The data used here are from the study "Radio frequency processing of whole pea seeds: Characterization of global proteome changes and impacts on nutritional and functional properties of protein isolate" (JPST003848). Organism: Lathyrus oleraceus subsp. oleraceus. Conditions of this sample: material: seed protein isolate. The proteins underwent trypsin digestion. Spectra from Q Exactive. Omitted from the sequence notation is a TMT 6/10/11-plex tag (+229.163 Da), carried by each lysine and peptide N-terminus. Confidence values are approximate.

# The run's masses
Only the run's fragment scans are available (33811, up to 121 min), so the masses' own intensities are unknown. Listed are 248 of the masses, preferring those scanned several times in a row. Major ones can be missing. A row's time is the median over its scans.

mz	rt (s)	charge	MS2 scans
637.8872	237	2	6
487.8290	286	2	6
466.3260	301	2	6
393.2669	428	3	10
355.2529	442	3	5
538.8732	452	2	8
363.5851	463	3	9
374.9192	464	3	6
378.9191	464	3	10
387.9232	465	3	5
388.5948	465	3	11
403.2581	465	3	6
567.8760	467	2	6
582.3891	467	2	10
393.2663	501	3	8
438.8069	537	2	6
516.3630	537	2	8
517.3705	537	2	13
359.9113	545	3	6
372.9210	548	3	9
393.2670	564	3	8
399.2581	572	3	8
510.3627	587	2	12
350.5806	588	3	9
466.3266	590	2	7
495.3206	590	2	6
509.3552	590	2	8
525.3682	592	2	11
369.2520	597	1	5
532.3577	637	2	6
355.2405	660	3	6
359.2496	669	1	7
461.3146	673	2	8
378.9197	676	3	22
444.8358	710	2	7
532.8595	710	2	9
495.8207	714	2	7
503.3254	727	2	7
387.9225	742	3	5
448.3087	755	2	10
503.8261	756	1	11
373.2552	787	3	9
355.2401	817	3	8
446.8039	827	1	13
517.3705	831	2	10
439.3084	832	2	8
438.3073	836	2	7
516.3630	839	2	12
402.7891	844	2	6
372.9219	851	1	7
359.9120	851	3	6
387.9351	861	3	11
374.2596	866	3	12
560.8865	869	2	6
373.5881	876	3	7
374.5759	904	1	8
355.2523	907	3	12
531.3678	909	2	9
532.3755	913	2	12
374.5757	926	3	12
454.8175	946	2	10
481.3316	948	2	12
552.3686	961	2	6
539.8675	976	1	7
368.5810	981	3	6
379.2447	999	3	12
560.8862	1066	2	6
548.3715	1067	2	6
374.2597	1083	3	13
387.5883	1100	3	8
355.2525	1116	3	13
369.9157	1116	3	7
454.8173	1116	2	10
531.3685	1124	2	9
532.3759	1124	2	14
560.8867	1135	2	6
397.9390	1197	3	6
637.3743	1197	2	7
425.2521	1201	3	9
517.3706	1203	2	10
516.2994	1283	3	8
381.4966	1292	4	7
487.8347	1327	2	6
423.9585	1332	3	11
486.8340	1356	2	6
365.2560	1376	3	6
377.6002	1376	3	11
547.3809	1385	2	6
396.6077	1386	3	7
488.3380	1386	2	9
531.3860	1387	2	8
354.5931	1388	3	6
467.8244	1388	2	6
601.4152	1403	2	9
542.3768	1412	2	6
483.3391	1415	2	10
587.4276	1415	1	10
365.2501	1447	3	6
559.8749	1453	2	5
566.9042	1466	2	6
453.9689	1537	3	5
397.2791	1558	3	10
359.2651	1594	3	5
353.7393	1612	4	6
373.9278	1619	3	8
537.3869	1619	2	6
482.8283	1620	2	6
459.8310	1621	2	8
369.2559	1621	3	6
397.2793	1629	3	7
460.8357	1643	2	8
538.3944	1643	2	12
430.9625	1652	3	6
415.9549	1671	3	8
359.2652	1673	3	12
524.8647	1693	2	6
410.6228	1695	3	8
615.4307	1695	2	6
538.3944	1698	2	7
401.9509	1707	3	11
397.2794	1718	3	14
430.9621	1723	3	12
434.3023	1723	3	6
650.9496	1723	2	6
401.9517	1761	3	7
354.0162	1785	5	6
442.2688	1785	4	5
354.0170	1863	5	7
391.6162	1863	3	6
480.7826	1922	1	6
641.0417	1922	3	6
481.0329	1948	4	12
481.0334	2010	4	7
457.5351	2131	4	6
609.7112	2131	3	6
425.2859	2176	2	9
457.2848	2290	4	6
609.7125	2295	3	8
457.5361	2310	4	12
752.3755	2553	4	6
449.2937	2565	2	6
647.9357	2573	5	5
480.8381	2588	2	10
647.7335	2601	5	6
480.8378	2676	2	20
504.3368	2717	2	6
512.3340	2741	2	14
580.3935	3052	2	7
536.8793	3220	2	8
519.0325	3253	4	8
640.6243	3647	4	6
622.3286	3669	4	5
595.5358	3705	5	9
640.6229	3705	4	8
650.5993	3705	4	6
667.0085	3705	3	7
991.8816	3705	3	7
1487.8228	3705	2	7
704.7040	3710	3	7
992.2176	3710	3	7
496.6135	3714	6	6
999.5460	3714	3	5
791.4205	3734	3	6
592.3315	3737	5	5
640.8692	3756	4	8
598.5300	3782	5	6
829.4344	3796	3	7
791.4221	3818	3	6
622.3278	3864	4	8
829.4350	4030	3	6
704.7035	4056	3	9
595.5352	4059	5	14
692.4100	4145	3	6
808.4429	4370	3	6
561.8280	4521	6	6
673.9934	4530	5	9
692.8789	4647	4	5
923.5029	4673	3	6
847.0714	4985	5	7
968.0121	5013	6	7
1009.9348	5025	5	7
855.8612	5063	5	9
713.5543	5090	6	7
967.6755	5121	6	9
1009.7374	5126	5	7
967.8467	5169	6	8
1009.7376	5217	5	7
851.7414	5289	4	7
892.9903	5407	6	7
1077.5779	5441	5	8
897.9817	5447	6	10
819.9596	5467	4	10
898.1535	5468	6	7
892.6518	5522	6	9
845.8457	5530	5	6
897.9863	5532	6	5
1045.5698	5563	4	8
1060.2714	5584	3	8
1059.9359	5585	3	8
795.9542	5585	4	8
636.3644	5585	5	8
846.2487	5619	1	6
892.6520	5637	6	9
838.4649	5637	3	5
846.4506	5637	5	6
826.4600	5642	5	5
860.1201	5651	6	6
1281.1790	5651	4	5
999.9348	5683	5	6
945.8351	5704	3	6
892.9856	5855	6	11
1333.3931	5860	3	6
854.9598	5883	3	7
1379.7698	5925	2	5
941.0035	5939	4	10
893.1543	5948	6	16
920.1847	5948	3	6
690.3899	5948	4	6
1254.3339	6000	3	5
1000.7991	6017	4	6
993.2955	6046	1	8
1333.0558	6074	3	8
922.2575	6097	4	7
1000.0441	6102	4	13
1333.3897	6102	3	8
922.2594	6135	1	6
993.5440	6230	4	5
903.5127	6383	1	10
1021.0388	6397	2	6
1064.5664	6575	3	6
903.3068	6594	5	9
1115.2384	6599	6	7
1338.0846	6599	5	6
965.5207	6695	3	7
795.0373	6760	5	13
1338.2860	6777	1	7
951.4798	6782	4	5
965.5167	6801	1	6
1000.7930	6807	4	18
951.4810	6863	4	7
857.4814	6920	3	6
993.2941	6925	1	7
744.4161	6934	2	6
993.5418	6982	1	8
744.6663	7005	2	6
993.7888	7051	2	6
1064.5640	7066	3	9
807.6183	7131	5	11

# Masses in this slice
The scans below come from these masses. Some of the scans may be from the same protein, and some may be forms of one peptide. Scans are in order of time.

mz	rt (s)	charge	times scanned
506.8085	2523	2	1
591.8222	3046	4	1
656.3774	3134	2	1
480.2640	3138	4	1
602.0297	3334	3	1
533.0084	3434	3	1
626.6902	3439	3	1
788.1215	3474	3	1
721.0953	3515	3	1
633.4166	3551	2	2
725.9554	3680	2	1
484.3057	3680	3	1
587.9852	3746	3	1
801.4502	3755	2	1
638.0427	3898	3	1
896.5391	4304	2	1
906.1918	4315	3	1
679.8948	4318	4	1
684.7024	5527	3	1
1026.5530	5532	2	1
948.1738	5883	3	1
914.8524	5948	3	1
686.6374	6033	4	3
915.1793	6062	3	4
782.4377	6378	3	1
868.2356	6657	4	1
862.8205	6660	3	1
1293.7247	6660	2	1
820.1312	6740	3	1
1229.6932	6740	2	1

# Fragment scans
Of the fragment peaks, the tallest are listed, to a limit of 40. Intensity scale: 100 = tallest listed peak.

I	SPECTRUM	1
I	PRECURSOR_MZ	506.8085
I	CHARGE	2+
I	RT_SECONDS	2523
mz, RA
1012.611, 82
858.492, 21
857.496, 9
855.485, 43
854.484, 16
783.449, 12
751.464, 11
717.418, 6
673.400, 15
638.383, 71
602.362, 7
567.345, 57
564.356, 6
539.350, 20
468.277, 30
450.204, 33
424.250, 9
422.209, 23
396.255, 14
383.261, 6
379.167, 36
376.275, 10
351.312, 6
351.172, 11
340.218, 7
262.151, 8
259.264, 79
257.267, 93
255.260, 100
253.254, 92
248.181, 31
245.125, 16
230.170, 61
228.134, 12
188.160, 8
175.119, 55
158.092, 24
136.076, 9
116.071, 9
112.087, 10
Candidate peptides:
#1 GHTILSR (more likely than not)
Source protein: Uncharacterized protein (KIW84_075164, A0A9D4VT13), if the peptide is right
Annotated peaks: 1012.611 precursor+; 638.383 b4+; 230.170 intact tag; 175.119 y1+; 158.092 y1-NH3+; 245.125 y2-NH3+; 396.255 a2+; 751.464 b5+; 112.087 Imm-R-NH3; 424.250 b2+; 262.151 y2+

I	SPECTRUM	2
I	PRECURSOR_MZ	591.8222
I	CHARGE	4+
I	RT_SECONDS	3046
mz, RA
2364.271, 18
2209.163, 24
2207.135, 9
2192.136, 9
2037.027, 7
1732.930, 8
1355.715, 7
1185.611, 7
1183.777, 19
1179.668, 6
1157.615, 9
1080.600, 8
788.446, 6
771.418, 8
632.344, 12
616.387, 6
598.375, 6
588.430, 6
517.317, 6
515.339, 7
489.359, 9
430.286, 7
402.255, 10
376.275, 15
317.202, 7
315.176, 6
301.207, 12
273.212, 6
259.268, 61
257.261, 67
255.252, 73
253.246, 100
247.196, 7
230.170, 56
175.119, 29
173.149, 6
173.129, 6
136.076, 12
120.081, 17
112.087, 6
Candidate peptides:
#1 SLSDRFSYVAFKTNDR (almost certain)
Source protein: Legumin A2 (LEGA2, P15838) (or a close relative)
Annotated peaks: 230.170 intact tag; 175.119 y1+; 2364.271 precursor+; 120.081 Imm-F; 136.076 Imm-Y; 632.344 b4+; 1157.615 a8+; 1732.930 y12+; 1080.600 y7+; 771.418 b5-NH3+; 430.286 b2+; 1355.715 b10+; 1185.611 b8+; 317.202 b1+; 788.446 b5+; 517.317 b3+; 1179.668 y8+; 112.087 Imm-R-NH3

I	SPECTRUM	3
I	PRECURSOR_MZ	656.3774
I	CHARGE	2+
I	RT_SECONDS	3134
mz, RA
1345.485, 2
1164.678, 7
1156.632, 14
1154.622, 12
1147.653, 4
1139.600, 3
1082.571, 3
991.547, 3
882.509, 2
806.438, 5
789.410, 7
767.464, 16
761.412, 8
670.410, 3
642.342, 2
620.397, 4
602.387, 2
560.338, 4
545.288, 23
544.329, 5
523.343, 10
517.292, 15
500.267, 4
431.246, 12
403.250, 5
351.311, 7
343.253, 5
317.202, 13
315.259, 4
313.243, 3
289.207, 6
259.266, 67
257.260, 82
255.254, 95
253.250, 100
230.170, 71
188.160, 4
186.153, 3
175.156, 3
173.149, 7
Candidate peptides:
#1 SNNPFKF (almost certain)
Source protein: Legumin A2 (LEGA2, P15838) (or a close relative)
Annotated peaks: 230.170 intact tag; 545.288 b3+; 767.464 y4+; 517.292 a3+; 317.202 b1+; 431.246 b2+; 523.343 y2+; 761.412 a5+; 789.410 b5+; 289.207 a1+; 403.250 a2+; 670.410 y3+; 642.342 b4+

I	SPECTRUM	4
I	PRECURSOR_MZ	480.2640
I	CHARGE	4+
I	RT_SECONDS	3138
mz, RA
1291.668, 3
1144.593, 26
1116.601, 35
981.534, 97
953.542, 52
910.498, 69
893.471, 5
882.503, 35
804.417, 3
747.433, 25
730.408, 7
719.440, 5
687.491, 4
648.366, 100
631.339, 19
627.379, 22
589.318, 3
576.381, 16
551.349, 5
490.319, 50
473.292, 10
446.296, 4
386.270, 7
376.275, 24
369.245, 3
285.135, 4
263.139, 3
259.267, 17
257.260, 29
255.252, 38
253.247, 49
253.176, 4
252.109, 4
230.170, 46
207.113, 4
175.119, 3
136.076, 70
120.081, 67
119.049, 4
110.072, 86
Candidate peptides:
#1 RFDVYAYFHNK (almost certain)
Source protein: Leucine-rich repeat-containing N-terminal plant-type domain-containing protein (KIW84_032388, A0A9D5AYM3)
Annotated peaks: 648.366 b3+; 981.534 b6+; 110.072 Imm-H; 136.076 Imm-Y; 910.498 b5+; 120.081 Imm-F; 953.542 a6+; 490.319 y2+; 230.170 intact tag; 882.503 a5+; 1116.601 a7+; 1144.593 b7+; 747.433 b4+; 376.275 y1+; 627.379 y3+; 631.339 b3-NH3+; 473.292 y2-NH3+; 386.270 b1+; 730.408 b4-NH3+; 893.471 b5-NH3+; 719.440 a4+; 285.135 internal FH; 252.109 internal HN; 1291.668 b8+; 263.139 internal VY

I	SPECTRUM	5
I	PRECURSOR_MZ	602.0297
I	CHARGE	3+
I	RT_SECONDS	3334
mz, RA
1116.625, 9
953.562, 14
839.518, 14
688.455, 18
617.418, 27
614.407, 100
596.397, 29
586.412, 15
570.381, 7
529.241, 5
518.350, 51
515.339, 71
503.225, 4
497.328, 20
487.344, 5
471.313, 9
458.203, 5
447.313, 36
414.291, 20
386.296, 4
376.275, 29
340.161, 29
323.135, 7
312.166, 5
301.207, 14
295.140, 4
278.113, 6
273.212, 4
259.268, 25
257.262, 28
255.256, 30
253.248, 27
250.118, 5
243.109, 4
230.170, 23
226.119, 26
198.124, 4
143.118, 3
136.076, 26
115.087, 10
Candidate peptides:
#1 ALTVPQNYAVAAK (almost certain)
Source protein: Legumin A2 (LEGA2, P15838) (or a close relative)
Annotated peaks: 614.407 b4+; 515.339 b3+; 518.350 y3+; 447.313 y2+; 596.397 b4-H2O+; 376.275 y1+; 340.161 internal PQN; 617.418 y4+; 226.119 internal PQ; 136.076 Imm-Y; 230.170 intact tag; 497.328 b3-H2O+; 414.291 b2+; 688.455 y5+; 586.412 a4+; 301.207 b1+; 953.562 b7+; 839.518 b6+; 1116.625 b8+; 278.113 internal NY; 487.344 a3+; 250.118 internal NY-CO; 198.124 internal PQ-CO; 503.225 internal PQNY; 273.212 a1+; 243.109 internal QN; 386.296 a2+

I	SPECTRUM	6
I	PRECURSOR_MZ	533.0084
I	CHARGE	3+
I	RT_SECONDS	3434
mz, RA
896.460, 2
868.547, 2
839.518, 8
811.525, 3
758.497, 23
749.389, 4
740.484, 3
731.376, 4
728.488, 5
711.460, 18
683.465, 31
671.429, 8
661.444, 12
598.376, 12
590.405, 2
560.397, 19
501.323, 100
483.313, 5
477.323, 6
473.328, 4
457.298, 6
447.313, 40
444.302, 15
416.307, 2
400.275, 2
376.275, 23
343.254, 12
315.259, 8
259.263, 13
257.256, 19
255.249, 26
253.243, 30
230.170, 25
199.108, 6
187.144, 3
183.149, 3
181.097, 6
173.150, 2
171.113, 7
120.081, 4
Candidate peptides:
#1 LTGPIQPTIAK (almost certain)
Source protein: Leucine-rich repeat-containing N-terminal plant-type domain-containing protein (KIW84_032388, A0A9D5AYM3)
Annotated peaks: 501.323 b3+; 447.313 y2+; 683.465 a5+; 230.170 intact tag; 376.275 y1+; 758.497 y5+; 560.397 y3+; 711.460 b5+; 444.302 b2+; 661.444 y4+; 598.376 b4+; 343.254 b1+; 315.259 a1+; 839.518 b6+; 171.113 internal PT-CO; 181.097 internal PT-H2O; 199.108 internal PT; 483.313 b3-H2O+; 473.328 a3+; 811.525 a6+; 740.484 y5-H2O+; 868.547 y6-H2O+; 416.307 a2+

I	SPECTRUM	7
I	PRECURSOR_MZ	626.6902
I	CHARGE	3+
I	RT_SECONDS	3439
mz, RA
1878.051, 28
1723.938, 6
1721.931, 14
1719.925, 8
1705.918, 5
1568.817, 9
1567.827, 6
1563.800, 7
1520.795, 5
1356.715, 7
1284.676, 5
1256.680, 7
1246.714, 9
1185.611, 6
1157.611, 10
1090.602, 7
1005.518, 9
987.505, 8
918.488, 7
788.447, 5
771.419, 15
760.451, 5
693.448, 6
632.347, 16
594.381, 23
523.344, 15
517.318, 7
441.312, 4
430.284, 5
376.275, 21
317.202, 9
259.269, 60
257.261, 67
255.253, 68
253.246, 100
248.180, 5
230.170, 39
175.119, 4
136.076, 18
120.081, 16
Against scan 2, the neutral mass is about 486.21 Da lighter. The peaks in common include that scan's b1+, b2+, b3+, b4+, b5+ and b8+. Moved by the same mass: scan 2's y7+ to 594.381 (y3+ here), y8+ to 693.448 (y4+ here), y12+ to 1246.714 (y8+ here).
Candidate peptides:
#1 SLSDRFSYVAFK (almost certain)
Source protein: Legumin A2 (LEGA2, P15838) (or a close relative)
Annotated peaks: 230.170 intact tag; 1878.051 precursor+; 594.381 y3+; 376.275 y1+; 136.076 Imm-Y; 120.081 Imm-F; 632.347 b4+; 771.419 b5-NH3+; 523.344 y2+; 1157.611 a8+; 1246.714 y8+; 317.202 b1+; 1005.518 b7-NH3+; 1090.602 y7+; 918.488 b6-NH3+; 517.318 b3+; 1256.680 a9+; 1185.611 b8+; 693.448 y4+; 788.447 b5+; 1284.676 b9+; 430.284 b2+; 760.451 a5+

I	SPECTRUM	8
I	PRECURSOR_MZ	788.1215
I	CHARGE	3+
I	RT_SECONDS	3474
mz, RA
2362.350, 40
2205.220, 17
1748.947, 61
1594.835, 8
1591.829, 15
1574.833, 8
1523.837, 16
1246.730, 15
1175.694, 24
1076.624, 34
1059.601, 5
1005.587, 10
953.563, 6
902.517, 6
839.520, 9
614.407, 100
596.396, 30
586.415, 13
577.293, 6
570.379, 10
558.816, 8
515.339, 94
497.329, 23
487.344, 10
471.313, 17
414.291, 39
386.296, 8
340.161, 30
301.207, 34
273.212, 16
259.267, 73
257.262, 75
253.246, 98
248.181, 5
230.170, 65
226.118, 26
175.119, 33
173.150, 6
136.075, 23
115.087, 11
Against scan 5, this peptide measures about 558.28 Da heavier. Shared peaks include scan 5's b1+, b2+, b3+, b4+, b6+ and b7+. Shifted by that mass: scan 5's y2+ to 1005.587 (y7+ here), y3+ to 1076.624 (y8+ here), y4+ to 1175.694 (y9+ here), y5+ to 1246.730 (y10+ here).
Candidate peptides:
#1 ALTVPQNYAVAAKSLSDR (almost certain)
Source protein: Legumin A2 (LEGA2, P15838) (or a close relative)
Annotated peaks: 614.407 b4+; 515.339 b3+; 230.170 intact tag; 1748.947 y14+; 2362.350 precursor+; 414.291 b2+; 1076.624 y8+; 301.207 b1+; 175.119 y1+; 596.396 b4-H2O+; 340.161 internal PQN; 226.118 internal PQ; 1175.694 y9+; 136.075 Imm-Y; 497.329 b3-H2O+; 273.212 a1+; 1523.837 y12+; 1246.730 y10+; 586.415 a4+; 487.344 a3+; 1005.587 y7+; 839.520 b6+; 386.296 a2+; 577.293 y5+; 953.563 b7+; 1059.601 y8-NH3+

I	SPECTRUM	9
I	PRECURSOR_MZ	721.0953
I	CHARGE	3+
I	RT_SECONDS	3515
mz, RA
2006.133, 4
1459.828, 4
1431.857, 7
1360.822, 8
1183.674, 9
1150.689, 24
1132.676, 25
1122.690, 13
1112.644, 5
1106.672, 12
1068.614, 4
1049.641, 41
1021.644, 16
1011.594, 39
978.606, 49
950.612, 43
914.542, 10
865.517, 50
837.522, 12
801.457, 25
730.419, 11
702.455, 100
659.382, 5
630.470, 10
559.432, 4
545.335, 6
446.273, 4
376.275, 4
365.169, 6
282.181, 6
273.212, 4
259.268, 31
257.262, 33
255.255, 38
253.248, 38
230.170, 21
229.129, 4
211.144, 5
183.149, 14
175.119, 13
Candidate peptides:
#1 KDYLATPIAANVSLAR (almost certain)
Source protein: Ferritin (KIW84_076769, A0A9D4W0Q4)
Annotated peaks: 702.455 b2+; 865.517 b3+; 978.606 b4+; 950.612 a4+; 1049.641 b5+; 1011.594 y10+; 801.457 y8+; 1132.676 b6-H2O+; 1150.689 b6+; 230.170 intact tag; 1021.644 a5+; 183.149 internal PI-CO; 175.119 y1+; 1122.690 a6+; 837.522 a3+; 730.419 y7+; 914.542 y9+; 1183.674 y12+; 1360.822 b8+; 1431.857 b9+; 545.335 y5+; 282.181 internal PIA; 659.382 y6+; 211.144 internal PI; 1112.644 y11+; 229.129 y2-NH3+; 446.273 y4+; 559.432 a1+; 1459.828 y14+

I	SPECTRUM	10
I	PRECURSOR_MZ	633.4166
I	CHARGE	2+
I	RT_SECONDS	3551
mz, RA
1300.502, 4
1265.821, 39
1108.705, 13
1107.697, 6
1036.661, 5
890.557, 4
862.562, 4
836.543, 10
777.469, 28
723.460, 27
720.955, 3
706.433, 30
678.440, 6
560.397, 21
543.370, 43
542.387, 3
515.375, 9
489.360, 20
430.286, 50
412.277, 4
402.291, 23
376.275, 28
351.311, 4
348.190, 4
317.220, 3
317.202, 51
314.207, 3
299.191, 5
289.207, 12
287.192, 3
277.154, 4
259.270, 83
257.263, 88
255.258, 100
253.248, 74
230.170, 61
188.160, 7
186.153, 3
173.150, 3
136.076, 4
Candidate peptides:
#1 SIIYALK (almost certain)
Source protein: Legumin A2 (LEGA2, P15838) (or a close relative)
Annotated peaks: 230.170 intact tag; 317.202 b1+; 430.286 b2+; 543.370 b3+; 1265.821 precursor+; 706.433 b4+; 777.469 b5+; 376.275 y1+; 723.460 y4+; 402.291 a2+; 560.397 y3+; 489.360 y2+; 289.207 a1+; 836.543 y5+; 515.375 a3+; 678.440 a4+; 412.277 b2-H2O+; 890.557 b6+; 277.154 internal IY; 862.562 a6+; 348.190 internal IYA; 136.076 Imm-Y; 542.387 y3-H2O+

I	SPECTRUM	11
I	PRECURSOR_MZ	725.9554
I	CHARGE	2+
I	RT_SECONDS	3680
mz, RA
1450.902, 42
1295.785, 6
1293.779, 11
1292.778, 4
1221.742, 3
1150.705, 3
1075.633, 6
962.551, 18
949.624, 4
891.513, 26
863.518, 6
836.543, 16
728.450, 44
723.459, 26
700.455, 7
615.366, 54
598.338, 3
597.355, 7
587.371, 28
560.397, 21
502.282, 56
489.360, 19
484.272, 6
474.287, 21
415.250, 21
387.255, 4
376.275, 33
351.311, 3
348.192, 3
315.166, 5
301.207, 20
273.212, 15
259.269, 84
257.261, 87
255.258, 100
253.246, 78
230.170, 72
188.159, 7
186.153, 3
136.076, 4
Relative to scan 10, the neutral mass is about 185.08 Da heavier. Shared peaks include that scan's y1+, y2+, y3+, y4+ and y5+. Shifted by that mass: scan 10's b1+ to 502.282 (b3+ here), b2+ to 615.366 (b4+ here), b3+ to 728.450 (b5+ here), b4+ to 891.513 (b6+ here), b5+ to 962.551 (b7+ here).
Candidate peptides:
#1 ANSIIYALK (almost certain)
Source protein: Legumin A2 (LEGA2, P15838) (or a close relative)
Annotated peaks: 230.170 intact tag; 502.282 b3+; 615.366 b4+; 728.450 b5+; 1450.902 precursor+; 376.275 y1+; 587.371 a4+; 723.459 y4+; 891.513 b6+; 474.287 a3+; 560.397 y3+; 415.250 b2+; 301.207 b1+; 489.360 y2+; 962.551 b7+; 836.543 y5+; 273.212 a1+; 597.355 b4-H2O+; 700.455 a5+; 1075.633 b8+; 484.272 b3-H2O+; 863.518 a6+; 315.166 internal NSI; 387.255 a2+; 136.076 Imm-Y; 949.624 y6+; 348.192 internal IYA; 598.338 b4-NH3+; 1150.705 y8+

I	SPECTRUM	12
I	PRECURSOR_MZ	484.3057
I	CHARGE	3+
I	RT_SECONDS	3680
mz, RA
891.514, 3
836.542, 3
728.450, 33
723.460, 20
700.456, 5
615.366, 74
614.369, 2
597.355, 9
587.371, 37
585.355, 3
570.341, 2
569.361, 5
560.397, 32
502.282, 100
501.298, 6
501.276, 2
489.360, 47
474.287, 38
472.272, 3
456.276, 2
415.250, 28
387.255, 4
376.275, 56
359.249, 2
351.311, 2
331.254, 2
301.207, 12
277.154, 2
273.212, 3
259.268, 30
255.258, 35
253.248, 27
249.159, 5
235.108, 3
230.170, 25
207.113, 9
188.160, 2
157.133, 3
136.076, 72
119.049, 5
The same neutral mass as scan 11, in a different charge state and at about the same time. Recurring here: scan 11's b4+, b5+, b6+, y1+, y2+, y3+, y4+ and y5+.
Candidate peptides:
#1 ANSIIYALK (almost certain)
Source protein: Legumin A2 (LEGA2, P15838) (or a close relative)
Annotated peaks: 502.282 b3+; 615.366 b4+; 136.076 Imm-Y; 376.275 y1+; 489.360 y2+; 474.287 a3+; 587.371 a4+; 728.450 b5+; 560.397 y3+; 415.250 b2+; 230.170 intact tag; 723.460 y4+; 301.207 b1+; 207.113 internal YA-CO; 597.355 b4-H2O+; 249.159 internal IY-CO; 700.456 a5+; 387.255 a2+; 235.108 internal YA; 273.212 a1+; 891.514 b6+; 836.542 y5+; 277.154 internal IY; 359.249 y1-NH3+

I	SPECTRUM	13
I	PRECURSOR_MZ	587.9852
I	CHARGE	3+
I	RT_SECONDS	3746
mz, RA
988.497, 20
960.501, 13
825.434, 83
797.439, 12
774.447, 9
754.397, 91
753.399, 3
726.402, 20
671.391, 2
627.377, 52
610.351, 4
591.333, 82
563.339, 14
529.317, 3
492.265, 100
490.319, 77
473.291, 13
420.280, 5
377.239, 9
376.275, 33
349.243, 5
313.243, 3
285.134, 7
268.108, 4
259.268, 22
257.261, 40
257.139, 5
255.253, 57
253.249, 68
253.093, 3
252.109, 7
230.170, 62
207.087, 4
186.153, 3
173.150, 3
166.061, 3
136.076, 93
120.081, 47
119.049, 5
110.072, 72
Relative to scan 4, this peptide measures about 156.09 Da lighter. The peaks in common include that scan's y1+, y2+ and y3+. Moved by the same mass: scan 4's b3+ to 492.265 (b2+ here), b4+ to 591.333 (b3+ here), b5+ to 754.397 (b4+ here), b6+ to 825.434 (b5+ here), b7+ to 988.497 (b6+ here).
Candidate peptides:
#1 FDVYAYFHNK (almost certain)
Source protein: Leucine-rich repeat-containing N-terminal plant-type domain-containing protein (KIW84_032388, A0A9D5AYM3)
Annotated peaks: 492.265 b2+; 136.076 Imm-Y; 754.397 b4+; 825.434 b5+; 591.333 b3+; 490.319 y2+; 110.072 Imm-H; 230.170 intact tag; 627.377 y3+; 120.081 Imm-F; 376.275 y1+; 726.402 a4+; 988.497 b6+; 563.339 a3+; 473.291 y2-NH3+; 960.501 a6+; 797.439 a5+; 377.239 b1+; 774.447 y4+; 285.134 internal FH; 252.109 internal HN; 349.243 a1+; 257.139 internal FH-CO; 610.351 y3-NH3+

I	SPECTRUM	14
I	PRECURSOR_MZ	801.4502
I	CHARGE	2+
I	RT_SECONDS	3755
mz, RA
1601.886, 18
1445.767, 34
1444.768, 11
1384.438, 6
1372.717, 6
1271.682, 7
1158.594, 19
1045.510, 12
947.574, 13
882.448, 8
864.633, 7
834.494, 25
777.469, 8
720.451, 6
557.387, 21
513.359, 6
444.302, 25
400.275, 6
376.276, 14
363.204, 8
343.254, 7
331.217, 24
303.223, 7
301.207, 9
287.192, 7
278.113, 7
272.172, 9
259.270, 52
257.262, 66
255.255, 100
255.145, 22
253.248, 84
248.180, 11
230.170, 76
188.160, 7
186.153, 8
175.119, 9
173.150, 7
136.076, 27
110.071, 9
Candidate peptides:
#1 TLLYGGIYGYPR (almost certain)
Source protein: Fructose-1,6-bisphosphatase, chloroplastic (FBP, P46275)
Annotated peaks: 230.170 intact tag; 136.076 Imm-Y; 834.494 b6+; 444.302 b2+; 331.217 b1+; 255.145 y2-NH3+; 557.387 b3+; 1158.594 y10+; 1601.886 precursor+; 947.574 b7+; 1045.510 y9+; 175.119 y1+; 272.172 y2+; 777.469 b5+; 882.448 y8+; 1271.682 y11+; 303.223 a1+; 278.113 internal YGG; 720.451 b4+

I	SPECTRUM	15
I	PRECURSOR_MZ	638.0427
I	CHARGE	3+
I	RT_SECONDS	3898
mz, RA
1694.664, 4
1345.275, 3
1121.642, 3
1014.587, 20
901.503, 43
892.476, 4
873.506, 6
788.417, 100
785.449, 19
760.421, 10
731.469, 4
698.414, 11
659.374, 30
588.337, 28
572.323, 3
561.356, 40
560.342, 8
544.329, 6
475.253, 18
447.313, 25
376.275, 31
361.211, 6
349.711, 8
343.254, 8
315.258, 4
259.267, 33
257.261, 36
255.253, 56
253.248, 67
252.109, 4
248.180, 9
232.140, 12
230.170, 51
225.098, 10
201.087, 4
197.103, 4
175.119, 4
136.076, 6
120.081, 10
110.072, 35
Candidate peptides:
#1 MNIAEILISHNAK (almost certain)
Source protein: 26S proteasome non-ATPase regulatory subunit 10 (KIW84_023754, A0A9D4YF07)
Annotated peaks: 788.417 b5+; 230.170 intact tag; 901.503 b6+; 561.356 y3+; 110.072 Imm-H; 376.275 y1+; 659.374 b4+; 588.337 b3+; 447.313 y2+; 1014.587 b7+; 785.449 y5+; 475.253 b2+; 698.414 y4+; 760.421 a5+; 225.098 internal SH; 560.342 a3+; 349.711 y4++; 361.211 b1+; 544.329 y3-NH3+; 873.506 a6+; 252.109 internal HN; 201.087 internal AE; 197.103 internal SH-CO

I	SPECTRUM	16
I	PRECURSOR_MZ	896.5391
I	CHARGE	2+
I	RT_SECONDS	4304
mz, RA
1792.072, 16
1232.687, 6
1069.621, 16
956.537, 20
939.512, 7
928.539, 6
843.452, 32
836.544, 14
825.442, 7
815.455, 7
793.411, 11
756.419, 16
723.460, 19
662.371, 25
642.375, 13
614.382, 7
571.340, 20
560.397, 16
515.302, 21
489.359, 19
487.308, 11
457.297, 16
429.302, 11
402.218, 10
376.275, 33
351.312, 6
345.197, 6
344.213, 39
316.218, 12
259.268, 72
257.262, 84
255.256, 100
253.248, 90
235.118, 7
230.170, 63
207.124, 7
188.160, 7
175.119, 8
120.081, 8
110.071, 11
Compared with scan 11, this peptide measures about 341.17 Da heavier. Recurring here: that scan's y1+, y2+, y3+, y4+ and y5+. Shifted by that mass: that scan's b1+ to 642.375 (b4+ here), b2+ to 756.419 (b5+ here), b3+ to 843.452 (b6+ here), b4+ to 956.537 (b7+ here), b5+ to 1069.621 (b8+ here).
Candidate peptides:
#1 NLNANSIIYALK (almost certain)
Source protein: Legumin A2 (LEGA2, P15838) (or a close relative)
Annotated peaks: 230.170 intact tag; 344.213 b1+; 376.275 y1+; 843.452 b6+; 571.340 b3+; 956.537 b7+; 723.460 y4+; 489.359 y2+; 756.419 b5+; 457.297 b2+; 560.397 y3+; 1792.072 precursor+; 1069.621 b8+; 836.544 y5+; 642.375 b4+; 316.218 a1+; 429.302 a2+; 825.442 b6-H2O+; 939.512 b7-NH3+; 614.382 a4+; 815.455 a6+; 928.539 a7+; 1232.687 b9+

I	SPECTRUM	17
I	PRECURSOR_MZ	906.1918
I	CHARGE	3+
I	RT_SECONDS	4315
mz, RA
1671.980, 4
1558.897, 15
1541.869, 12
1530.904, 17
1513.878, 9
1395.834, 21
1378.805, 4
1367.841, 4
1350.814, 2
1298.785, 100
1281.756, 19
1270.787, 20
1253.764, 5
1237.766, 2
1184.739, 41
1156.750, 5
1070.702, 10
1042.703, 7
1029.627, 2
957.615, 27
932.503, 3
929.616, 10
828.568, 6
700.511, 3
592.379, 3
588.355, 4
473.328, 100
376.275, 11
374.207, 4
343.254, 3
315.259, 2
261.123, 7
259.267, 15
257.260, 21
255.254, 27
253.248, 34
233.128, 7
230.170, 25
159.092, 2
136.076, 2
Candidate peptides:
#1 IKQELNNPYLLASWDPK (almost certain)
Source protein: Leucine-rich repeat-containing N-terminal plant-type domain-containing protein (KIW84_032388, A0A9D5AYM3)
Annotated peaks: 473.328 y2+; 1298.785 b7+; 1184.739 b6+; 957.615 b4+; 230.170 intact tag; 1395.834 b8+; 1270.787 a7+; 1281.756 b7-NH3+; 1530.904 a9+; 1558.897 b9+; 1541.869 b9-NH3+; 376.275 y1+; 929.616 a4+; 1070.702 b5+; 261.123 internal PY; 1042.703 a5+; 233.128 internal PY-CO; 828.568 b3+; 1156.750 a6+; 1671.980 b10+; 374.207 internal PYL; 588.355 y3+; 1367.841 a8+; 1378.805 b8-NH3+; 343.254 b1+; 932.503 y6+; 700.511 b2+; 136.076 Imm-Y; 315.259 a1+; 159.092 Imm-W

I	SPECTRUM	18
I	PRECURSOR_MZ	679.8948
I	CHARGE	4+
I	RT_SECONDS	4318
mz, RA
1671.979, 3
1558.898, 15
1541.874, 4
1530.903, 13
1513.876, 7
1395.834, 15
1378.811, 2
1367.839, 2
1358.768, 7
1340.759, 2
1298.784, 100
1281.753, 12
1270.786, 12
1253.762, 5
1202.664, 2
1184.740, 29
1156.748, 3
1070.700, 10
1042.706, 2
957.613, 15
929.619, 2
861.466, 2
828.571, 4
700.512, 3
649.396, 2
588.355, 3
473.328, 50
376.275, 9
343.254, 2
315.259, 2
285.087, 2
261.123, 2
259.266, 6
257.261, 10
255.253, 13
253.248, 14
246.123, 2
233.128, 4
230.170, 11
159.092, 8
The same neutral mass as scan 17, in a different charge state and at about the same time. The peaks in common include that scan's b6+, b7+, b8+, b9+, b10+, y1+, y2+ and y3+.
Candidate peptides:
#1 IKQELNNPYLLASWDPK (almost certain)
Source protein: Leucine-rich repeat-containing N-terminal plant-type domain-containing protein (KIW84_032388, A0A9D5AYM3)
Annotated peaks: 1298.784 b7+; 473.328 y2+; 1184.740 b6+; 957.613 b4+; 1395.834 b8+; 1558.898 b9+; 1530.903 a9+; 1281.753 b7-NH3+; 1270.786 a7+; 230.170 intact tag; 1070.700 b5+; 376.275 y1+; 159.092 Imm-W; 1541.874 b9-NH3+; 233.128 internal PY-CO; 828.571 b3+; 588.355 y3+; 1156.748 a6+; 1671.979 b10+; 700.512 b2+; 1367.839 a8+; 1042.706 a5+; 929.619 a4+; 261.123 internal PY; 343.254 b1+; 1378.811 b8-NH3+; 861.466 y5+; 315.259 a1+

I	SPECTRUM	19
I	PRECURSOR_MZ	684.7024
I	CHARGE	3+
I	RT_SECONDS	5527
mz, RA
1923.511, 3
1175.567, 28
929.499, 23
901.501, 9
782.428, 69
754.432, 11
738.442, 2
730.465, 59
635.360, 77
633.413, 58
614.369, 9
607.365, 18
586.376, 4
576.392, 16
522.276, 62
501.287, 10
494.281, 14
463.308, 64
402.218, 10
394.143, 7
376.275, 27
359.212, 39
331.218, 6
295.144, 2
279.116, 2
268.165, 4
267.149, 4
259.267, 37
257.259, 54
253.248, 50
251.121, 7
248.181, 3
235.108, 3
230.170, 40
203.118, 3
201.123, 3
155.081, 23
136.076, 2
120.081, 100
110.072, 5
Candidate peptides:
#1 EYIFFMDFPGLSK (almost certain)
Source protein: SHSP domain-containing protein (KIW84_045663, A0A9D4XL88)
Annotated peaks: 120.081 Imm-F; 635.360 b3+; 782.428 b4+; 463.308 y2+; 522.276 b2+; 730.465 y5+; 633.413 y4+; 230.170 intact tag; 359.212 b1+; 1175.567 b7+; 376.275 y1+; 929.499 b5+; 155.081 internal PG; 607.365 a3+; 576.392 y3+; 494.281 a2+; 754.432 a4+; 901.501 a5+; 394.143 internal FMD; 251.121 internal FM-CO; 331.218 a1+; 267.149 internal FF-CO; 268.165 internal PGL; 201.123 internal LS; 295.144 internal FF; 136.076 Imm-Y; 279.116 internal FM

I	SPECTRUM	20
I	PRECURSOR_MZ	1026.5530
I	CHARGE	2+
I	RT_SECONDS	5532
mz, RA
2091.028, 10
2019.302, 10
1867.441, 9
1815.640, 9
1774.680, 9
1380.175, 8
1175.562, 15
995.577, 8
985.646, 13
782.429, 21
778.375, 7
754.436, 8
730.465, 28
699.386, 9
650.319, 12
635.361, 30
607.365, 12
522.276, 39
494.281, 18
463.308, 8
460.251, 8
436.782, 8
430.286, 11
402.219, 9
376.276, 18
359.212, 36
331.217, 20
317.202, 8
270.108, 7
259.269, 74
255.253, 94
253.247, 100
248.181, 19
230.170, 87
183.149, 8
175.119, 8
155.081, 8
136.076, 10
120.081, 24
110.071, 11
Same neutral mass as scan 19, in a different charge state and at about the same time. The peaks in common include that scan's b1+, b2+, b3+, b4+, b7+, y1+, y2+ and y5+.
Candidate peptides:
#1 EYIFFMDFPGLSK (almost certain)
Source protein: SHSP domain-containing protein (KIW84_045663, A0A9D4XL88)
Annotated peaks: 230.170 intact tag; 522.276 b2+; 359.212 b1+; 635.361 b3+; 730.465 y5+; 120.081 Imm-F; 782.429 b4+; 331.217 a1+; 376.276 y1+; 494.281 a2+; 1175.562 b7+; 607.365 a3+; 136.076 Imm-Y; 463.308 y2+; 754.436 a4+

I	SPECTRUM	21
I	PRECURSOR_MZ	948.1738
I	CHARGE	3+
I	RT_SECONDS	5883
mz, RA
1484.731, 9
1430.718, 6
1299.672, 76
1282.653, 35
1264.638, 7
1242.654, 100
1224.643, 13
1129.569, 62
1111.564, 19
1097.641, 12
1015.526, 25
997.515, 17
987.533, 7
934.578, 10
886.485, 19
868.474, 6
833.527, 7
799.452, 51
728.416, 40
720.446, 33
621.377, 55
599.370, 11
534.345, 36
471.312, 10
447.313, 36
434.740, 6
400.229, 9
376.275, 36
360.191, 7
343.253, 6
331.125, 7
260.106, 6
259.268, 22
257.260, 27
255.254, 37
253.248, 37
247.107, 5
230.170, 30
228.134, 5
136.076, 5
Candidate peptides:
#1 LQQEASENLGMAMIYTLVSSAK (almost certain)
Source protein: RWD domain-containing protein (KIW84_045942, A0A9D4XJW4)
Annotated peaks: 1242.654 b9+; 1299.672 b10+; 1129.569 b8+; 621.377 y4+; 799.452 b5+; 728.416 b4+; 376.275 y1+; 534.345 y3+; 447.313 y2+; 1282.653 b10-NH3+; 720.446 y5+; 230.170 intact tag; 1015.526 b7+; 886.485 b6+; 1111.564 b8-H2O+; 997.515 b7-H2O+; 1224.643 b9-H2O+; 1097.641 y8+; 599.370 b3+; 934.578 y7+; 471.312 b2+; 1484.731 b12-NH3+; 833.527 y6+; 987.533 a7+; 331.125 internal SEN; 868.474 b6-H2O+; 343.253 b1+; 1430.718 b11+; 260.106 internal GMA; 228.134 internal NL; 136.076 Imm-Y

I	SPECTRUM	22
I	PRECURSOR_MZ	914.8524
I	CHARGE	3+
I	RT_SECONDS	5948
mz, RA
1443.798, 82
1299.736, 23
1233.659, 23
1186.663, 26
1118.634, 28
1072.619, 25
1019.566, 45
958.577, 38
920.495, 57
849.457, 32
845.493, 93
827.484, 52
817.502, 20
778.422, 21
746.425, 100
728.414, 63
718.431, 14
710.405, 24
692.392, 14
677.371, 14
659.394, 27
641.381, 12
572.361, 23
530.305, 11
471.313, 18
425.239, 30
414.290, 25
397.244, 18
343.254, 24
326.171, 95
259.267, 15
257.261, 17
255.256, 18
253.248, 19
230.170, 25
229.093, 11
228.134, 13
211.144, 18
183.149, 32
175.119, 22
Candidate peptides:
#1 LAGTSSVINNLPLDVVAATFNLQR (almost certain)
Source protein: Legumin A2 (LEGA2, P15838) (or a close relative)
Annotated peaks: 746.425 b6+; 326.171 internal PLD; 845.493 b7+; 1443.798 y13+; 728.414 b6-H2O+; 920.495 y8+; 827.484 b7-H2O+; 1019.566 y9+; 958.577 b8+; 849.457 y7+; 183.149 internal LP-CO; 425.239 internal PLDV; 1118.634 y10+; 659.394 b5+; 1186.663 b10+; 1072.619 b9+; 414.290 b2+; 230.170 intact tag; 343.254 b1+; 1299.736 b11+; 1233.659 y11+; 572.361 b4+; 175.119 y1+; 778.422 y6+; 817.502 a7+; 471.313 b3+; 211.144 internal LP; 718.431 a6+; 677.371 y5+; 228.134 internal IN; 641.381 b5-H2O+; 530.305 y4+; 229.093 internal NN

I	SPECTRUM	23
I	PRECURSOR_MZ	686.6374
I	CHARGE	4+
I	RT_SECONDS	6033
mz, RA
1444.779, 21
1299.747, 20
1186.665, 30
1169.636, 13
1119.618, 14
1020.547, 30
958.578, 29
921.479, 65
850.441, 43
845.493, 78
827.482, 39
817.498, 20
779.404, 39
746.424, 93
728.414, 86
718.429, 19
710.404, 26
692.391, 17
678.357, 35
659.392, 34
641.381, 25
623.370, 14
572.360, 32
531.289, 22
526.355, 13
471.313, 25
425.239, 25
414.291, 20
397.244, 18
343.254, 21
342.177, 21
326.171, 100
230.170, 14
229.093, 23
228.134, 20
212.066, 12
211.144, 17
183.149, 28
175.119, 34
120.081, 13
Compared with scan 22, this peptide measures about 0.99 Da heavier. The peaks in common include that scan's b4+, b5+, b6+, b7+, b8+, b10+, b11+ and y1+. Moved by the same mass: scan 22's y4+ to 531.289, y5+ to 678.357, y6+ to 779.404, y7+ to 850.441, y8+ to 921.479.
Candidate peptides:
#1 LAGTSSVINNLPLDVVAATFNLQ[Deamidated]R (about even)
#2 LAGTSSVINNLPLDVVAATFN[Deamidated]LQR (about even)
The doubt is over which residue is modified.
Source protein: Legumin A2 (LEGA2, P15838) (or a close relative)
Annotated peaks under the best match: 326.171 internal PLD; 746.424 b6+; 728.414 b6-H2O+; 845.493 b7+; 921.479 y8+; 850.441 y7+; 827.482 b7-H2O+; 779.404 y6+; 678.357 y5+; 659.392 b5+; 175.119 y1+; 572.360 b4+; 1020.547 y9+; 1186.665 b10+; 958.578 b8+; 183.149 internal LP-CO; 425.239 internal PLDV; 471.313 b3+; 641.381 b5-H2O+; 229.093 internal NN; 531.289 y4+; 343.254 b1+; 342.177 internal INN; 1444.779 y13+; 414.291 b2+; 1299.747 b11+; 817.498 a7+; 228.134 internal IN; 718.429 a6+; 211.144 internal LP; 1119.618 y10+; 230.170 intact tag; 120.081 Imm-F; 1169.636 b10-NH3+

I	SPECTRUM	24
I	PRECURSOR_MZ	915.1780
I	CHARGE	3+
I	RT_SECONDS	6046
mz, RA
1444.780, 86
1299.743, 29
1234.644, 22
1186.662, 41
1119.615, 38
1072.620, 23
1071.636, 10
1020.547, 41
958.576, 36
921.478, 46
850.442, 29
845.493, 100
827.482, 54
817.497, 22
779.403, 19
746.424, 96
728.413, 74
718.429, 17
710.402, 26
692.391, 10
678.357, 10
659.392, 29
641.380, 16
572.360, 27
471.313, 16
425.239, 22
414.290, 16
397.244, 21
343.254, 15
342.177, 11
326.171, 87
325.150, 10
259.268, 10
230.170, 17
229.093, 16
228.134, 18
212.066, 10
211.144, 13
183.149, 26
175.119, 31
Compared with scan 22, the neutral mass is about 0.98 Da heavier. The peaks in common include that scan's b5+, b6+, b7+, b8+, b9+, b10+, b11+ and y1+. Moved by the same mass: that scan's y5+ to 678.357, y6+ to 779.403, y7+ to 850.442, y8+ to 921.478, y9+ to 1020.547.
Candidate peptides:
#1 LAGTSSVINNLPLDVVAATFNLQ[Deamidated]R (about even)
#2 LAGTSSVINNLPLDVVAATFN[Deamidated]LQR (about even)
The doubt is over which residue is modified.
Source protein: Legumin A2 (LEGA2, P15838) (or a close relative)
Annotated peaks under the best match: 845.493 b7+; 746.424 b6+; 326.171 internal PLD; 1444.780 y13+; 728.413 b6-H2O+; 827.482 b7-H2O+; 921.478 y8+; 1186.662 b10+; 1020.547 y9+; 1119.615 y10+; 958.576 b8+; 175.119 y1+; 1299.743 b11+; 659.392 b5+; 850.442 y7+; 572.360 b4+; 183.149 internal LP-CO; 1072.620 b9+; 1234.644 y11+; 425.239 internal PLDV; 817.497 a7+; 779.403 y6+; 228.134 internal IN; 230.170 intact tag; 718.429 a6+; 414.290 b2+; 641.380 b5-H2O+; 229.093 internal NN; 471.313 b3+; 343.254 b1+; 211.144 internal LP; 342.177 internal INN; 678.357 y5+

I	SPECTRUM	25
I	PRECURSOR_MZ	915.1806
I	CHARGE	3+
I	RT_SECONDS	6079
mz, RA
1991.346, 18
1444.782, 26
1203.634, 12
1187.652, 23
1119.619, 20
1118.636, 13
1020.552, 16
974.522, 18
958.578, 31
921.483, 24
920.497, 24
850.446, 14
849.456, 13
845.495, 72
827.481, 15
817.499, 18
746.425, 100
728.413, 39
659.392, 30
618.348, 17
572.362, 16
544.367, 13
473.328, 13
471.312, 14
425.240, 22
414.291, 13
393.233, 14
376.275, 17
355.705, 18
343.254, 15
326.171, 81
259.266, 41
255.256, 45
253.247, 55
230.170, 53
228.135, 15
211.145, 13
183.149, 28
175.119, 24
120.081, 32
Compared with scan 22, this peptide measures about 0.98 Da heavier. Recurring here: that scan's b2+, b3+, b4+, b5+, b6+, b7+, b8+ and y1+. Moved by the same mass: that scan's y7+ to 850.446, y8+ to 921.483, y9+ to 1020.552, y10+ to 1119.619, y13+ to 1444.782.
Candidate peptides:
#1 LAGTSSVINNLPLDVVAATFNLQ[Deamidated]R (about even)
#2 LAGTSSVINNLPLDVVAATFN[Deamidated]LQR (less likely)
#3 LAGTSSVINN[Deamidated]LPLDVVAATFNLQR (less likely)
The doubt is over which residue is modified.
Source protein: Legumin A2 (LEGA2, P15838) (or a close relative)
Annotated peaks under the best match: 746.425 b6+; 326.171 internal PLD; 845.495 b7+; 230.170 intact tag; 728.413 b6-H2O+; 120.081 Imm-F; 958.578 b8+; 659.392 b5+; 183.149 internal LP-CO; 1444.782 y13+; 175.119 y1+; 921.483 y8+; 425.240 internal PLDV; 1119.619 y10+; 817.499 a7+; 1020.552 y9+; 572.362 b4+; 827.481 b7-H2O+; 228.135 internal IN; 343.254 b1+; 850.446 y7+; 471.312 b3+; 211.145 internal LP; 544.367 a4+; 414.291 b2+

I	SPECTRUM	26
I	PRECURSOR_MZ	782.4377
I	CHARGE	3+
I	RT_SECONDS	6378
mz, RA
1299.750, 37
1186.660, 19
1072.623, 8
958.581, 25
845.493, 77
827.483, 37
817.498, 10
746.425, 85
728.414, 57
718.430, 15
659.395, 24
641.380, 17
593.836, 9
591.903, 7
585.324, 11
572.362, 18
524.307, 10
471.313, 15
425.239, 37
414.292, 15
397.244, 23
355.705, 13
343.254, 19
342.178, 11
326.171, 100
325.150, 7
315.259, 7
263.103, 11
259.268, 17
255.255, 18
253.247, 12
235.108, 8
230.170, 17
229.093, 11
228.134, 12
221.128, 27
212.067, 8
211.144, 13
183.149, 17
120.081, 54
Against scan 22, this peptide measures about 397.24 Da lighter. Recurring here: scan 22's b4+, b5+, b6+, b7+, b8+, b9+, b10+ and b11+.
Candidate peptides:
#1 LAGTSSVINNLPLDVVAATFN (almost certain)
Source protein: Legumin A2 (LEGA2, P15838) (or a close relative)
Annotated peaks: 326.171 internal PLD; 746.425 b6+; 845.493 b7+; 728.414 b6-H2O+; 120.081 Imm-F; 425.239 internal PLDV; 1299.750 b11+; 827.483 b7-H2O+; 958.581 b8+; 659.395 b5+; 343.254 b1+; 1186.660 b10+; 572.362 b4+; 183.149 internal LP-CO; 641.380 b5-H2O+; 230.170 intact tag; 471.313 b3+; 414.292 b2+; 718.430 a6+; 211.144 internal LP; 228.134 internal IN; 263.103 y2-NH3+; 342.178 internal INN; 229.093 internal NN; 524.307 internal PLDVV; 817.498 a7+; 1072.623 b9+; 315.259 a1+

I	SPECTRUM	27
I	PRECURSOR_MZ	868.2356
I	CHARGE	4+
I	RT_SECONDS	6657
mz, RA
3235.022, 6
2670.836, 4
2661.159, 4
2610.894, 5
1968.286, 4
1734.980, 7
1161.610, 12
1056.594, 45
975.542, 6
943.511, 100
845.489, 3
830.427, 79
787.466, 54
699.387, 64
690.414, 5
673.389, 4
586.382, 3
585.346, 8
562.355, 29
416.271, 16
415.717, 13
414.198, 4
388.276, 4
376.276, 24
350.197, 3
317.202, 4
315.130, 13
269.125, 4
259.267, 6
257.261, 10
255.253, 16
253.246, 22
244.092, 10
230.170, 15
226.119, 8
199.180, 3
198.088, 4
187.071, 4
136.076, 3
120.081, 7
Candidate peptides:
#1 SVPADMLILAGSAIVNEAILTGESTPQWK (highly likely)
Source protein: Manganese-transporting ATPase pdr2 (KIW84_051840, A0A9D5AGJ7)
Annotated peaks: 943.511 b7+; 830.427 b6+; 699.387 b5+; 787.466 y4+; 1056.594 b8+; 562.355 y2+; 376.276 y1+; 416.271 b2+; 230.170 intact tag; 315.130 internal NEA; 1161.610 y8+; 244.092 internal NE; 226.119 internal PQ; 975.542 y6+; 690.414 y3+; 414.198 internal VNEA; 187.071 internal AD; 388.276 a2+; 673.389 y3-NH3+; 317.202 b1+

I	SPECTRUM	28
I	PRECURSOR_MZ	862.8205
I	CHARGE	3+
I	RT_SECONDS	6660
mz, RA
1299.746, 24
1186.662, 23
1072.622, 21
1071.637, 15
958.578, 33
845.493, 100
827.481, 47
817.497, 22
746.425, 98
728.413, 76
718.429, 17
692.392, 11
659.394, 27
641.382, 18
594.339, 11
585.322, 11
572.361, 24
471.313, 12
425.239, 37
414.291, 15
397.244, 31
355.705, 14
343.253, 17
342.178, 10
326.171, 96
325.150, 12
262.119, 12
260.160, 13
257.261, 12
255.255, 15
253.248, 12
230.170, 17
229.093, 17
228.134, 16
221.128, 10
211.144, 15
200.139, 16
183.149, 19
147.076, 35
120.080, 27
Against scan 22, this peptide measures about 156.10 Da lighter. Recurring here: scan 22's b4+, b5+, b6+, b7+, b8+, b9+, b10+ and b11+.
Candidate peptides:
#1 LAGTSSVINNLPLDVVAATFNLQ (almost certain)
Source protein: Legumin A2 (LEGA2, P15838) (or a close relative)
Annotated peaks: 845.493 b7+; 746.425 b6+; 326.171 internal PLD; 728.413 b6-H2O+; 827.481 b7-H2O+; 425.239 internal PLDV; 147.076 y1+; 958.578 b8+; 659.394 b5+; 120.080 Imm-F; 572.361 b4+; 1299.746 b11+; 1186.662 b10+; 817.497 a7+; 1072.622 b9+; 183.149 internal LP-CO; 641.382 b5-H2O+; 230.170 intact tag; 343.253 b1+; 229.093 internal NN; 718.429 a6+; 200.139 internal IN-CO; 228.134 internal IN; 414.291 b2+; 211.144 internal LP; 260.160 y2+; 262.119 internal FN; 471.313 b3+; 342.178 internal INN

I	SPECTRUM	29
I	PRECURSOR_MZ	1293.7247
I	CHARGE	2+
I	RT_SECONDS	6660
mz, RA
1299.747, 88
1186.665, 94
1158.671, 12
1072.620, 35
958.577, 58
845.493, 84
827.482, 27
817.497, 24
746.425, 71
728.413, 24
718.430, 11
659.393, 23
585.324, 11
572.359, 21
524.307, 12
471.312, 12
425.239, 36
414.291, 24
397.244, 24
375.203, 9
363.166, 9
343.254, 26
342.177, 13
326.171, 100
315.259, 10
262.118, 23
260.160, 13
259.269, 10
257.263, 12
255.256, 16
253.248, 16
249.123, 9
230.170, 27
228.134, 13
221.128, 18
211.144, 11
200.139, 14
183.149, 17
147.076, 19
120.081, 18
Same neutral mass as scan 28, at another charge and at about the same time. The peaks in common include that scan's b6+, b7+, b8+, b9+, b10+, b11+, y1+ and y2+.
Candidate peptides:
#1 LAGTSSVINNLPLDVVAATFNLQ (almost certain)
Source protein: Legumin A2 (LEGA2, P15838) (or a close relative)
Annotated peaks: 326.171 internal PLD; 1186.665 b10+; 1299.747 b11+; 845.493 b7+; 746.425 b6+; 958.577 b8+; 425.239 internal PLDV; 1072.620 b9+; 827.482 b7-H2O+; 230.170 intact tag; 343.254 b1+; 817.497 a7+; 728.413 b6-H2O+; 414.291 b2+; 659.393 b5+; 262.118 internal FN; 572.359 b4+; 147.076 y1+; 120.081 Imm-F; 221.128 internal TF-CO; 183.149 internal LP-CO; 200.139 internal IN-CO; 228.134 internal IN; 342.177 internal INN; 260.160 y2+; 524.307 internal PLDVV; 1158.671 a10+; 471.312 b3+; 211.144 internal LP; 718.430 a6+; 315.259 a1+; 249.123 internal TF; 375.203 internal FNL; 363.166 internal TFN

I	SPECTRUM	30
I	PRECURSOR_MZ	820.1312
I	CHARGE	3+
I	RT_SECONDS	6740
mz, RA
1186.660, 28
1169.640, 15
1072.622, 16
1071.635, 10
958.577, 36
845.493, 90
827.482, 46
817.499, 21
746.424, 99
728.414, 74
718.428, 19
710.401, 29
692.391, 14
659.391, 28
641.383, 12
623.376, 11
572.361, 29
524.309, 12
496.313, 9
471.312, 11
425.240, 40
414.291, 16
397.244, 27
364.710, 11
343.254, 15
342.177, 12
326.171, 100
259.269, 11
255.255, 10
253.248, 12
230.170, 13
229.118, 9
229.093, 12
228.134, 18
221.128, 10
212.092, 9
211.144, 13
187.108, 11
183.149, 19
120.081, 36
Compared with scan 26, the neutral mass is about 113.08 Da heavier. Recurring here: that scan's b3+, b4+, b5+, b6+, b7+, b8+, b9+ and b10+.
Candidate peptides:
#1 LAGTSSVINNLPLDVVAATFNL (highly likely)
Source protein: Legumin A2 (LEGA2, P15838) (or a close relative)
Annotated peaks: 326.171 internal PLD; 746.424 b6+; 845.493 b7+; 728.414 b6-H2O+; 827.482 b7-H2O+; 425.240 internal PLDV; 120.081 Imm-F; 958.577 b8+; 572.361 b4+; 1186.660 b10+; 659.391 b5+; 817.499 a7+; 183.149 internal LP-CO; 718.428 a6+; 228.134 y2-H2O+; 1072.622 b9+; 414.291 b2+; 1169.640 b10-NH3+; 343.254 b1+; 211.144 internal LP; 230.170 intact tag; 229.093 internal NN; 641.383 b5-H2O+; 524.309 internal PLDVV; 342.177 internal INN; 471.312 b3+; 187.108 internal SV; 229.118 y2-NH3+

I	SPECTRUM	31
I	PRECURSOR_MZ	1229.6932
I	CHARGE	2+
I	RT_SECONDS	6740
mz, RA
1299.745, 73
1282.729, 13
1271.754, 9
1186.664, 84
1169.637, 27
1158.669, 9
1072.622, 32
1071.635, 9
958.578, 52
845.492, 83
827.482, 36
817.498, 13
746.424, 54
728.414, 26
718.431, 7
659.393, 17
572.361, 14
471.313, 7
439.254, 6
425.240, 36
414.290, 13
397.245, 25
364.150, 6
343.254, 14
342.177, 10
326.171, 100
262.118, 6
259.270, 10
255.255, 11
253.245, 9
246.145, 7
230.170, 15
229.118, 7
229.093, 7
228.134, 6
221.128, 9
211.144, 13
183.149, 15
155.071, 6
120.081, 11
Same neutral mass as scan 30, in a different charge state and at about the same time. The peaks in common include scan 30's b3+, b4+, b5+, b6+, b7+, b8+, b9+ and b10+.
Candidate peptides:
#1 LAGTSSVINNLPLDVVAATFNL (almost certain)
Source protein: Legumin A2 (LEGA2, P15838) (or a close relative)
Annotated peaks: 326.171 internal PLD; 1186.664 b10+; 845.492 b7+; 1299.745 b11+; 746.424 b6+; 958.578 b8+; 425.240 internal PLDV; 827.482 b7-H2O+; 1072.622 b9+; 1169.637 b10-NH3+; 728.414 b6-H2O+; 659.393 b5+; 183.149 internal LP-CO; 230.170 intact tag; 343.254 b1+; 572.361 b4+; 414.290 b2+; 1282.729 b11-NH3+; 817.498 a7+; 211.144 internal LP; 120.081 Imm-F; 342.177 internal INN; 1271.754 a11+; 1158.669 a10+; 718.431 a6+; 229.093 internal NN; 471.313 b3+; 246.145 y2+; 229.118 y2-NH3+; 228.134 y2-H2O+; 439.254 internal LPLD; 262.118 internal FN

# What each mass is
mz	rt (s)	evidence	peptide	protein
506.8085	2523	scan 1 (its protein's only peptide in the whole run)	GHTILSR (uncertain)	Uncharacterized protein (A0A9D4VT13), if the peptide is right (rests on one peptide)
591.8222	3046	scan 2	SLSDRFSYVAFKTNDR	LEGA2 (or a close relative)
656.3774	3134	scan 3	SNNPFKF	LEGA2 (or a close relative)
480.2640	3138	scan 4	RFDVYAYFHNK	Leucine-rich repeat-containing N-terminal plant-type domain-containing protein (A0A9D5AYM3)
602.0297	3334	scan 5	ALTVPQNYAVAAK	LEGA2 (or a close relative)
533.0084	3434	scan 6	LTGPIQPTIAK	Leucine-rich repeat-containing N-terminal plant-type domain-containing protein (A0A9D5AYM3)
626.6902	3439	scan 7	SLSDRFSYVAFK	LEGA2 (or a close relative)
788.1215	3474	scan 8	ALTVPQNYAVAAKSLSDR	LEGA2 (or a close relative)
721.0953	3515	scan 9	KDYLATPIAANVSLAR	Ferritin (A0A9D4W0Q4)
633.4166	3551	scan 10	SIIYALK	LEGA2 (or a close relative)
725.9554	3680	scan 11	ANSIIYALK	LEGA2 (or a close relative)
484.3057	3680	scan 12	ANSIIYALK	LEGA2 (or a close relative)
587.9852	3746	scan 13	FDVYAYFHNK	Leucine-rich repeat-containing N-terminal plant-type domain-containing protein (A0A9D5AYM3)
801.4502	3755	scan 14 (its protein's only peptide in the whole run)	TLLYGGIYGYPR	FBP (rests on one peptide)
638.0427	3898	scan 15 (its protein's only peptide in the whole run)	MNIAEILISHNAK	26S proteasome non-ATPase regulatory subunit 10 (A0A9D4YF07) (rests on one peptide)
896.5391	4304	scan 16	NLNANSIIYALK	LEGA2 (or a close relative)
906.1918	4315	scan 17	IKQELNNPYLLASWDPK	Leucine-rich repeat-containing N-terminal plant-type domain-containing protein (A0A9D5AYM3)
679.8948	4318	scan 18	IKQELNNPYLLASWDPK	Leucine-rich repeat-containing N-terminal plant-type domain-containing protein (A0A9D5AYM3)
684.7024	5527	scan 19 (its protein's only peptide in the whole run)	EYIFFMDFPGLSK	SHSP domain-containing protein (A0A9D4XL88) (rests on one peptide)
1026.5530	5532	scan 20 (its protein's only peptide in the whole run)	EYIFFMDFPGLSK	SHSP domain-containing protein (A0A9D4XL88) (rests on one peptide)
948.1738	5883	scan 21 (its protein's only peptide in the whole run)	LQQEASENLGMAMIYTLVSSAK	RWD domain-containing protein (A0A9D4XJW4) (rests on one peptide)
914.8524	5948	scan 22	LAGTSSVINNLPLDVVAATFNLQR	LEGA2 (or a close relative)
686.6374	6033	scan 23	LAGTSSVINNLPLDVVAATFNLQ[Deamidated]R (site uncertain)	LEGA2 (or a close relative)
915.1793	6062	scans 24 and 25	LAGTSSVINNLPLDVVAATFNLQ[Deamidated]R (site uncertain)	LEGA2 (or a close relative)
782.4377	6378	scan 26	LAGTSSVINNLPLDVVAATFN	LEGA2 (or a close relative)
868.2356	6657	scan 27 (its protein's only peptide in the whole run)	SVPADMLILAGSAIVNEAILTGESTPQWK	Manganese-transporting ATPase pdr2 (A0A9D5AGJ7) (rests on one peptide)
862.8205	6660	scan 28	LAGTSSVINNLPLDVVAATFNLQ	LEGA2 (or a close relative)
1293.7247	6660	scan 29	LAGTSSVINNLPLDVVAATFNLQ	LEGA2 (or a close relative)
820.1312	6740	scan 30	LAGTSSVINNLPLDVVAATFNL	LEGA2 (or a close relative)
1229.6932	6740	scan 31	LAGTSSVINNLPLDVVAATFNL	LEGA2 (or a close relative)

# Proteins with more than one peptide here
- Scans 2, 3, 5, 7, 8, 10, 11, 12, 16, 22, 23, 24, 25, 26, 28, 29, 30 and 31: 12 peptides of Legumin A2 (LEGA2, P15838). These scans cover residues 400-411, 436-464, 470-493 and 501-507 of its 520 residues. Each could also come from a close relative.
- Scans 4, 6, 13, 17 and 18: 4 peptides of Leucine-rich repeat-containing N-terminal plant-type domain-containing protein (KIW84_032388, A0A9D5AYM3). These scans cover residues 60-76, 133-143 and 338-348 of its 360 residues.